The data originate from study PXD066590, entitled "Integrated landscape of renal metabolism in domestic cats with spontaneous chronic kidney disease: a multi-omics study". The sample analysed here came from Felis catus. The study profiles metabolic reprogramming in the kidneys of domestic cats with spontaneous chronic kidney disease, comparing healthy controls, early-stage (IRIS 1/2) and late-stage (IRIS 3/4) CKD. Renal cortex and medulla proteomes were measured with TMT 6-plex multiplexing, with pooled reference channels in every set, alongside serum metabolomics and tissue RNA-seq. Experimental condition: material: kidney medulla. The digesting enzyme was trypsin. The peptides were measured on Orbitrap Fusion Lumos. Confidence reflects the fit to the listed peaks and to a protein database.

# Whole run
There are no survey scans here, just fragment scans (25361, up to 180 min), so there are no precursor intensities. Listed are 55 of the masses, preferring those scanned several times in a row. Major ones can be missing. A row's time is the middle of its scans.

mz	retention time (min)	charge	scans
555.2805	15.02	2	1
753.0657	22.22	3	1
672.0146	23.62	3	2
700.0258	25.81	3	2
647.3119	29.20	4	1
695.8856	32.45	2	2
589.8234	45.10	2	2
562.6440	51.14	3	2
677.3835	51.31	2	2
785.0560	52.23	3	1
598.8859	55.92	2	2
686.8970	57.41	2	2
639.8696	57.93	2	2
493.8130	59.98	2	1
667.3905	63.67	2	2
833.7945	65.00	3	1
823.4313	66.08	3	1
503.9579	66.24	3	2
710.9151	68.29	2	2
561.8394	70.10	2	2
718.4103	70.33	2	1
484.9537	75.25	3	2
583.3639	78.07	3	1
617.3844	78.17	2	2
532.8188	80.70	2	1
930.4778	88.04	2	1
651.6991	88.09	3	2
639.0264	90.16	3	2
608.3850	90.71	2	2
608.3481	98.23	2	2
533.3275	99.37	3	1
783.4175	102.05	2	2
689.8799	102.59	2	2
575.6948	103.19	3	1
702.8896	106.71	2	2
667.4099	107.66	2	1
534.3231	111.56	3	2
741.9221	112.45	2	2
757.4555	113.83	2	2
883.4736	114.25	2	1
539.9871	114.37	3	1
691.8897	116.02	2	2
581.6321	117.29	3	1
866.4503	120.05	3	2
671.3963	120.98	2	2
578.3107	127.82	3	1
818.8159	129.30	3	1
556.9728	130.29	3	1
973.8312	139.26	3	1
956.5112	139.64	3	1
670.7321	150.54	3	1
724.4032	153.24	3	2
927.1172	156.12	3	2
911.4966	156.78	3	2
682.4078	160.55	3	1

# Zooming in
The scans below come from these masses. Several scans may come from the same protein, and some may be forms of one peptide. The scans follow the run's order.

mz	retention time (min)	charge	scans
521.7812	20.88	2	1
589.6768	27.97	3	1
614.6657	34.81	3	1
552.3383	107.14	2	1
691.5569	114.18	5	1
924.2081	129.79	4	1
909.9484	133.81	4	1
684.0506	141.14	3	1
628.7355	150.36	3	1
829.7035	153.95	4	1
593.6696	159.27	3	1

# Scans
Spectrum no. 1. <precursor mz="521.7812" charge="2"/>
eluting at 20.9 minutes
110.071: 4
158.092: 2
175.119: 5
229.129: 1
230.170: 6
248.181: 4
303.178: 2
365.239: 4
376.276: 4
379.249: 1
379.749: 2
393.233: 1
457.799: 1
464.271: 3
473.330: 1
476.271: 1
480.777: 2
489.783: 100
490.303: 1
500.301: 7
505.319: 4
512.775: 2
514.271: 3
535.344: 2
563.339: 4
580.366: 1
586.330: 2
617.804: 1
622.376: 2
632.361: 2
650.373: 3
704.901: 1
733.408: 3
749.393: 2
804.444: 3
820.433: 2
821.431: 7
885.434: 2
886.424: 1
Ranked matches:
1) [TMT6plex]-YAVSM[Oxidation]AR	90%
From: Plastin-3 (PLS3, A0ABI7VY50)
Marked peaks:
158.092	y1-NH3
175.119	y1
229.129	y2-NH3
230.170	cleaved tag
365.239	a1
393.233	b1
464.271	b2
489.783	precursor-CH4SO²⁺
512.775	precursor-H2O²⁺
535.344	a3
563.339	b3
586.330	y6-CH4SO
622.376	a4
632.361	b4-H2O
650.373	b4
733.408	b5-CH4SO
804.444	b6-CH4SO

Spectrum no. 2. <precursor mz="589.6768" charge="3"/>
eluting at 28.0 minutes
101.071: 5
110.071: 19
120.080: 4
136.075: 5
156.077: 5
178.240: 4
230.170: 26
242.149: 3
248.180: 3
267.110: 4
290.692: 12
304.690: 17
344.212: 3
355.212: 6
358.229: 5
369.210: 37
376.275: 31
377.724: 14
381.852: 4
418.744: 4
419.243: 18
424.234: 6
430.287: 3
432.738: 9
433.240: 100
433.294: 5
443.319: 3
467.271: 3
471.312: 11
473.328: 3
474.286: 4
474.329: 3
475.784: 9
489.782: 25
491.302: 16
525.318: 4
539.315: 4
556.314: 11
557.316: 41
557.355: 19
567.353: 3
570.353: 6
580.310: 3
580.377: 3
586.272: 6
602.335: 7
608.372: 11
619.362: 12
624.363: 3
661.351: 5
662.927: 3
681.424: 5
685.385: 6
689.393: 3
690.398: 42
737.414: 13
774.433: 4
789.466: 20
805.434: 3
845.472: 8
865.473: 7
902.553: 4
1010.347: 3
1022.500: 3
Ranked matches:
1) [TMT6plex]-QLHEQLVAQDK[TMT6plex]	99%
From: Carnitine O-palmitoyltransferase 2, mitochondrial (CPT2, A0ABI7ZFN6)
Marked peaks:
101.071	imm(Q)
110.071	imm(H)
230.170	cleaved tag
242.149	int QL
267.110	int HE
304.690	b3²⁺
358.229	b1
369.210	b4²⁺
376.275	y1
424.234	b5-H2O²⁺
433.240	b5²⁺
443.319	a2
471.312	b2
489.782	b6²⁺
491.302	y2
539.315	b7²⁺
580.377	a3
602.335	y3-NH3
608.372	b3
619.362	y3
690.398	y4
737.414	b4
789.466	y5
865.473	b5
902.553	y6

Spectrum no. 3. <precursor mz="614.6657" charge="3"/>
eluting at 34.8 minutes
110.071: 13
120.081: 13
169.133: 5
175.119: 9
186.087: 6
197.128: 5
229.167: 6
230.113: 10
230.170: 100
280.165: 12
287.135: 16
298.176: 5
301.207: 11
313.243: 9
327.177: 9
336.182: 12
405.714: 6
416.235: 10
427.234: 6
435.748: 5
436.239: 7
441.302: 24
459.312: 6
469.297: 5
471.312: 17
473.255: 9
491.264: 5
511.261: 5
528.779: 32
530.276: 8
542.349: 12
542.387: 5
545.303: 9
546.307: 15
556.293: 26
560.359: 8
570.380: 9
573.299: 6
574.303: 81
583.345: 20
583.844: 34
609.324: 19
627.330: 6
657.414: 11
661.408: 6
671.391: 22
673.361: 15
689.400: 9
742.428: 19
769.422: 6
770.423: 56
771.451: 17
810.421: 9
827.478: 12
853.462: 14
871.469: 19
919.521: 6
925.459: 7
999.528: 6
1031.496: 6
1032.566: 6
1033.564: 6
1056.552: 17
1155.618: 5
Ranked matches:
1) [TMT6plex]-AIGVSNFNHQQLER	99%
From: NADP-dependent oxidoreductase domain-containing protein (A0ABI7XRY6)
Marked peaks:
110.071	imm(H)
120.081	imm(F)
175.119	y1
230.170	cleaved tag
287.135	y2-NH3
301.207	b1
405.714	y6²⁺
471.312	b3
542.387	a4
545.303	y4
570.380	b4
657.414	b5
673.361	y5
771.451	b6
810.421	y6
1032.566	b8
1033.564	b8 13C

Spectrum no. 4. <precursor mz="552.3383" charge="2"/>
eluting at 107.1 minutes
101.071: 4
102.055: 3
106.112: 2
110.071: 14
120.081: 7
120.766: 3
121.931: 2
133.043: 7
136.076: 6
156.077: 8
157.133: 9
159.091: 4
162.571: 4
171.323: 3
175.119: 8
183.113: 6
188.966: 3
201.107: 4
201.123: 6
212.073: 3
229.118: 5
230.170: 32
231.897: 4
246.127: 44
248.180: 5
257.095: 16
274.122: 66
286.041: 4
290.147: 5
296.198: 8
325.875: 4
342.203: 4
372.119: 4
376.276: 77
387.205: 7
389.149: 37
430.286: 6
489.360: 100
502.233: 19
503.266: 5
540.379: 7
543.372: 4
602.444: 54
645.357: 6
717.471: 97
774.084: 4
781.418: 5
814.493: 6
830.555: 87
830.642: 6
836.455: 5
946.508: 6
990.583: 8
Ranked matches:
1) [Acetyl]-MLQSLIK[TMT6plex]	90%
From: ATP synthase membrane subunit 6.8PL (ATP5MJ, A0ABI7X8G5)
Marked peaks:
101.071	imm(Q)
230.170	cleaved tag
376.276	y1
387.205	a3
489.360	y2
502.233	b4
602.444	y3

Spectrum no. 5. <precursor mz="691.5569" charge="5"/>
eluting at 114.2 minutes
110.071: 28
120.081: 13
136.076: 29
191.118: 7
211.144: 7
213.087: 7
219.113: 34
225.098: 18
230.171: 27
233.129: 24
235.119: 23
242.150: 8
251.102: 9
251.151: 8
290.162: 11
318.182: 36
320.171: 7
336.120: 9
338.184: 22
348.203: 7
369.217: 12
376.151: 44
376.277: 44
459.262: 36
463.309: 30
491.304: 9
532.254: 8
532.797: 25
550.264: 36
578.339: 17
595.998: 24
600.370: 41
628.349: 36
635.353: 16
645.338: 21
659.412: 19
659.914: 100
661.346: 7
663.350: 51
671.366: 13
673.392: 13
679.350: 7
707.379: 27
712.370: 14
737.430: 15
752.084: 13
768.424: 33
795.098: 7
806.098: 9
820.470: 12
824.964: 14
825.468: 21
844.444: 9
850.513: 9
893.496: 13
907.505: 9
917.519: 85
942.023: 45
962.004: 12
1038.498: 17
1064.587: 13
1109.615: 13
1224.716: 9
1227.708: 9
Ranked matches:
1) HSLPDLPYDYGALEPHINAQIMQLHHSK[TMT6plex]	99%
From: Superoxide dismutase (SOD2, A0ABI7Z3P6)
Marked peaks:
110.071	imm(H)
136.076	imm(Y)
211.144	int LP
213.087	int PD
225.098	b2
230.171	cleaved tag
235.119	int PH
242.150	int QI
251.151	int HI
320.171	b3-H2O
336.120	int DYG
338.184	b3
348.203	int PHI
369.217	y4²⁺
376.151	int PYD
376.277	y1
463.309	y2
532.254	b5-H2O
550.264	b5
595.998	y13³⁺
600.370	y3
628.349	y14³⁺
635.353	a6
645.338	b6-H2O
661.346	int PHINAQ
663.350	b6
671.366	y15³⁺
737.430	y4
768.424	y11²⁺
806.098	y19³⁺
824.964	y12²⁺
825.468	y12²⁺ 13C
844.444	y20³⁺
850.513	y5
893.496	y13²⁺
942.023	y14²⁺
1038.498	b9
1109.615	y7

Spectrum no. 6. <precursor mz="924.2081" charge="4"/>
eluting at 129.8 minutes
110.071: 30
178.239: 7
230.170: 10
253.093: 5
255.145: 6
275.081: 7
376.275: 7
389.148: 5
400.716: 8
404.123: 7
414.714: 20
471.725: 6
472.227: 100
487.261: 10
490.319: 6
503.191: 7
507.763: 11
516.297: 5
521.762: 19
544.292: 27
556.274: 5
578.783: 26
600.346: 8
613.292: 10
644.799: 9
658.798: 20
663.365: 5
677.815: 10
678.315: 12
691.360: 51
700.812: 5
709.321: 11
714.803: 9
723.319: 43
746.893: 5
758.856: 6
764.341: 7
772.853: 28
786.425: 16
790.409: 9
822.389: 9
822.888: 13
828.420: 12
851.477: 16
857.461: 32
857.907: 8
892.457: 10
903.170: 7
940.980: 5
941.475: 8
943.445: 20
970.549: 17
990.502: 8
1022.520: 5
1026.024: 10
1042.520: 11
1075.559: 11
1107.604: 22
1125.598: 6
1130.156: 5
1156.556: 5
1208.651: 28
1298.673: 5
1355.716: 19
Ranked matches:
1) [TMT6plex]-ANEFHDVNC[Carbamidomethyl]EVVAVSVDSHFTHLAWINTPR	99%
From: Thioredoxin-dependent peroxide reductase, mitochondrial (PRDX3, A0ABI7WRS3)
Marked peaks:
110.071	imm(H)
230.170	cleaved tag
253.093	int HD
255.145	y2-NH3
275.081	int NC[Carbamidomethyl]
389.148	int C[Carbamidomethyl]EV
404.123	int NC[Carbamidomethyl]E
414.714	b5²⁺
472.227	b6²⁺
487.261	y4
503.191	int VNC[Carbamidomethyl]E
516.297	a3
521.762	b7²⁺
544.292	b3
578.783	b8²⁺
600.346	y5
658.798	b9²⁺
663.365	a4
691.360	b4
714.803	b10-NH3²⁺
723.319	b10²⁺
746.893	y12²⁺
764.341	b11-NH3²⁺
772.853	b11²⁺
786.425	y6
790.409	y13²⁺
822.389	b12²⁺
822.888	b12²⁺ 13C
828.420	b5
857.461	y7
857.907	b13²⁺
940.980	y16²⁺
941.475	y16²⁺ 13C
943.445	b6
970.549	y8
990.502	y17²⁺
1026.024	y18²⁺
1042.520	b7
1075.559	y19²⁺
1107.604	y9
1156.556	b8
1208.651	y10
1355.716	y11

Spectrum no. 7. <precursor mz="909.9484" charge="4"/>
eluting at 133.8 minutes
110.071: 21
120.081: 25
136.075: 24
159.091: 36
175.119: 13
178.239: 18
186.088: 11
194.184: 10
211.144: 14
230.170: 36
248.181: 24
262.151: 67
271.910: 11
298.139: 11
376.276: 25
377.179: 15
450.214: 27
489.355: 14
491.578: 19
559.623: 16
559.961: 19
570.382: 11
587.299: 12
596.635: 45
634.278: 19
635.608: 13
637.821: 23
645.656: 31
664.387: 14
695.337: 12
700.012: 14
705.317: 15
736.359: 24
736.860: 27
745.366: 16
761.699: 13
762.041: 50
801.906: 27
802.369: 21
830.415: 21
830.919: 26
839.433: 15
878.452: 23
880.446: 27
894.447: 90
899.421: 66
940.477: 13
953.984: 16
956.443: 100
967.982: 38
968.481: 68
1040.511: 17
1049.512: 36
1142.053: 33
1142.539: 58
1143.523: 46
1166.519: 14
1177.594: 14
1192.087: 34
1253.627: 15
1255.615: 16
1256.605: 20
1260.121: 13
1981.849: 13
Ranked matches:
1) [TMT6plex]-DTDRFSSHVGGTLGQFYQGVLWGPPAAADDSR	99%
From: Inter-alpha-trypsin inhibitor heavy chain 4 (ITIH4, A0ABI7XZM6)
Marked peaks:
110.071	imm(H)
120.081	imm(F)
136.075	imm(Y)
159.091	imm(W)
175.119	y1
186.088	int GQ
230.170	cleaved tag
262.151	y2
377.179	y3
450.214	y9²⁺
596.635	b15³⁺
634.278	y6
637.821	b9²⁺
645.656	b16³⁺
700.012	b17³⁺
705.317	y7
736.359	b12-H2O²⁺
736.860	b12-H2O²⁺ 13C
745.366	b12²⁺
761.699	b19³⁺
801.906	b13²⁺
802.369	y8
830.415	b14²⁺
830.919	b14²⁺ 13C
894.447	b15²⁺
899.421	y9
956.443	y10
967.982	b16²⁺
968.481	b16²⁺ 13C
1040.511	b17-H2O²⁺
1049.512	b17²⁺
1142.053	b19²⁺
1255.615	y12

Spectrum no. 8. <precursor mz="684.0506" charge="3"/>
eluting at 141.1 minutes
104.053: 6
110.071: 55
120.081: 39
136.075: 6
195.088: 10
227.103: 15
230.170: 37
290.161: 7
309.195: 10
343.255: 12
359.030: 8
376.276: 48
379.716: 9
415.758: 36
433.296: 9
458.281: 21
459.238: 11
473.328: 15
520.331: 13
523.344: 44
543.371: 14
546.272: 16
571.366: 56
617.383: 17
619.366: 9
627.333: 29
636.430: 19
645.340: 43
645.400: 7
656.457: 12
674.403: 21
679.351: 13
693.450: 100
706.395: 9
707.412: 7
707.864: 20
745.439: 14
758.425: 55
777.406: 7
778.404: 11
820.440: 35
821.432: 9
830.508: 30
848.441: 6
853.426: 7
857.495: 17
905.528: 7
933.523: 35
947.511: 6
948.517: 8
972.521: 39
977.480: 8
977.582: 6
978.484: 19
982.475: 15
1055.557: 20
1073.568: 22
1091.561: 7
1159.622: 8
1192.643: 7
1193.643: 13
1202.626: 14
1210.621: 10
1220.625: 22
Ranked matches:
1) [TMT6plex]-NDSVIVDTFHGLFK[TMT6plex]	99%
From: Ubiquitin carboxyl-terminal hydrolase (USP4, A0ABI7ZS86)
Marked peaks:
110.071	imm(H)
120.081	imm(F)
195.088	int HG
230.170	cleaved tag
376.276	y1
415.758	y5²⁺
459.238	b2
523.344	y2
546.272	b3
627.333	b4-H2O
636.430	y3
645.340	b4
679.351	b10²⁺
693.450	y4
707.864	b11²⁺
758.425	b5
830.508	y5
857.495	b6
972.521	b7
977.582	y6
1055.557	b8-H2O
1073.568	b8
1193.643	y8
1202.626	b9-H2O
Looks chimeric with: [TMT6plex]-ELFSNLPEFAGPSGK[TMT6plex] (3+), giving y2 433.296, y3 520.331, y4 617.383, b3 619.366, y5 674.403, b4 706.395, y6 745.439, b5 820.440, b6 933.523, b8 1159.622

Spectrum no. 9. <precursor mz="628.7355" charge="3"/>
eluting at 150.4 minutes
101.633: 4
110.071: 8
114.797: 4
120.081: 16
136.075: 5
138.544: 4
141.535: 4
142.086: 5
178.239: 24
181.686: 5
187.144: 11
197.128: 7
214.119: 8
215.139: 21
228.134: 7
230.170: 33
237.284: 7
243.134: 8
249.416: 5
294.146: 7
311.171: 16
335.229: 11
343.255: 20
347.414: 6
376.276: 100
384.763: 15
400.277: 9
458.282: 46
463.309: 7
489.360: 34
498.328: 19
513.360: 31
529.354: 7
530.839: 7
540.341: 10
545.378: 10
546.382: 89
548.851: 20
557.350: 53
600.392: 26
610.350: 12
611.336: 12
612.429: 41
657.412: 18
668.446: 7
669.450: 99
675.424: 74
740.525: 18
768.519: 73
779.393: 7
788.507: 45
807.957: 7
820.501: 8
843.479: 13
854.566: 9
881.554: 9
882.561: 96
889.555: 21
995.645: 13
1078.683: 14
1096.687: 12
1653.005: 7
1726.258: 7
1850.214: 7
Ranked matches:
1) [TMT6plex]-LGLVGVNLTLEGIK[TMT6plex]	99%
From: ATP-citrate synthase (ACLY, A0ABI8A244)
Marked peaks:
187.144	int LT-CO
197.128	int LT-H2O
214.119	int VN
215.139	int LT
228.134	int NL
230.170	cleaved tag
243.134	int LE
343.255	b1
376.276	y1
400.277	b2
489.360	y2
513.360	b3
529.354	y3-NH3
546.382	y3
612.429	b4
657.412	y4-H2O
669.450	b5
675.424	y4
740.525	a6
768.519	b6
788.507	y5
854.566	a7
882.561	b7
889.555	y6
995.645	b8
1078.683	b9-H2O
1096.687	b9

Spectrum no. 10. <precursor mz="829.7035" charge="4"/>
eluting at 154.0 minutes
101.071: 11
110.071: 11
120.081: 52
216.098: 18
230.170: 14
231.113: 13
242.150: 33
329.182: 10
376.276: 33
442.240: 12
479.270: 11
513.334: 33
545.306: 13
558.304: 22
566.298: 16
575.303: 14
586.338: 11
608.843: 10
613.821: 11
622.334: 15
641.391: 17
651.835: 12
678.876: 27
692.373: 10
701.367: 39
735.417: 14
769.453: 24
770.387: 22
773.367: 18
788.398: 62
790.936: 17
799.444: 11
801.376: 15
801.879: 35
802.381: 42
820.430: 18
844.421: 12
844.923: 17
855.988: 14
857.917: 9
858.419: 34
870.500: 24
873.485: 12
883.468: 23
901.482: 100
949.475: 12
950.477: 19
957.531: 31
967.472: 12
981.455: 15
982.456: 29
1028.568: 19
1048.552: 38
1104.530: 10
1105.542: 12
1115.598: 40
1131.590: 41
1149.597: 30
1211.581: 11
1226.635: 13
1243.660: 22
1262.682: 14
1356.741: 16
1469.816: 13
Ranked matches:
1) [TMT6plex]-NLEDSLFTLQSQLQLLQSASTGAQHK[TMT6plex]	99%
From: Paralemmin 3 (PALM3, A0ABI8ASW0)
Marked peaks:
101.071	imm(Q)
110.071	imm(H)
120.081	imm(F)
216.098	int QS
230.170	cleaved tag
242.150	int LQ
329.182	int LQS
376.276	y1
479.270	y7²⁺
513.334	y2
558.304	y9²⁺
586.338	b3
613.821	y10-NH3²⁺
622.334	y10²⁺
641.391	y3
678.876	y11²⁺
701.367	b4
735.417	y12²⁺
769.453	y5
770.387	b5-H2O
788.398	b5
790.936	y13-NH3²⁺
799.444	y13²⁺
855.988	y14²⁺
870.500	y6
873.485	a6
883.468	b6-H2O
901.482	b6
957.531	y7
1028.568	y8
1048.552	b7
1115.598	y9
1131.590	b8-H2O
1149.597	b8
1226.635	y10-NH3
1243.660	y10
1262.682	b9
1356.741	y11
1469.816	y12

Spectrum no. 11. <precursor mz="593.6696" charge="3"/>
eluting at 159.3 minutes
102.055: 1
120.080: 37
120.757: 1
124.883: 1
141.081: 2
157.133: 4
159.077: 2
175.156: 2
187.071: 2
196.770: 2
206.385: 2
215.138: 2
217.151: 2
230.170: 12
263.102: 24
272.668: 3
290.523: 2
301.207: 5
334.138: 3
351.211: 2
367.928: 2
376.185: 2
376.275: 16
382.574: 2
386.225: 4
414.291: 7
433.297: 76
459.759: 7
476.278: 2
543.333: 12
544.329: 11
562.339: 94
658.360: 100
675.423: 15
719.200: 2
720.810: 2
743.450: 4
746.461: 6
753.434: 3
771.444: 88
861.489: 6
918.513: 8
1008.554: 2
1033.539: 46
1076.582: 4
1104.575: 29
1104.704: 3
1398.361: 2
Ranked matches:
1) [TMT6plex]-ALEDIFDAIEGK[TMT6plex]	99%
From: Carnitine O-palmitoyltransferase 2, mitochondrial (CPT2, A0ABI7ZFN6)
Marked peaks:
102.055	imm(E)
120.080	imm(F)
159.077	int DA-CO
187.071	int DA
217.151	y2²⁺
230.170	cleaved tag
263.102	int FD
272.668	y3-H2O²⁺
301.207	b1
334.138	int FDA
376.185	int DIF
376.275	y1
414.291	b2
433.297	y2
543.333	b3
544.329	y3-H2O
562.339	y3
658.360	b4
675.423	y4
743.450	a5
746.461	y5
753.434	b5-H2O
771.444	b5
861.489	y6
918.513	b6
1008.554	y7
1033.539	b7
1076.582	a8
1104.575	b8

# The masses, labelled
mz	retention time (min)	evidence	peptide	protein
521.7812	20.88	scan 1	[TMT6plex]-YAVSM[Oxidation]AR	PLS3
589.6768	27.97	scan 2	[TMT6plex]-QLHEQLVAQDK[TMT6plex]	CPT2
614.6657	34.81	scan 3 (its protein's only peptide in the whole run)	[TMT6plex]-AIGVSNFNHQQLER	NADP-dependent oxidoreductase domain-containing protein (A0ABI7XRY6) (rests on one peptide)
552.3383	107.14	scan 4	[Acetyl]-MLQSLIK[TMT6plex]	ATP5MJ
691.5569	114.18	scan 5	HSLPDLPYDYGALEPHINAQIMQLHHSK[TMT6plex]	SOD2
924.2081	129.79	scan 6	[TMT6plex]-ANEFHDVNC[Carbamidomethyl]EVVAVSVDSHFTHLAWINTPR	PRDX3
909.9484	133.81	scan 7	[TMT6plex]-DTDRFSSHVGGTLGQFYQGVLWGPPAAADDSR	ITIH4
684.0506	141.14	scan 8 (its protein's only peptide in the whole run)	[TMT6plex]-NDSVIVDTFHGLFK[TMT6plex]	USP4 (rests on one peptide)
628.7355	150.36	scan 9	[TMT6plex]-LGLVGVNLTLEGIK[TMT6plex]	ACLY
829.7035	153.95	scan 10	[TMT6plex]-NLEDSLFTLQSQLQLLQSASTGAQHK[TMT6plex]	PALM3
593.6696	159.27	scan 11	[TMT6plex]-ALEDIFDAIEGK[TMT6plex]	CPT2

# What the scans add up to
- Scans 2 and 11: 2 peptides of Carnitine O-palmitoyltransferase 2, mitochondrial (CPT2, A0ABI7ZFN6). These scans cover residues 94-104 and 643-654 of its 658 residues.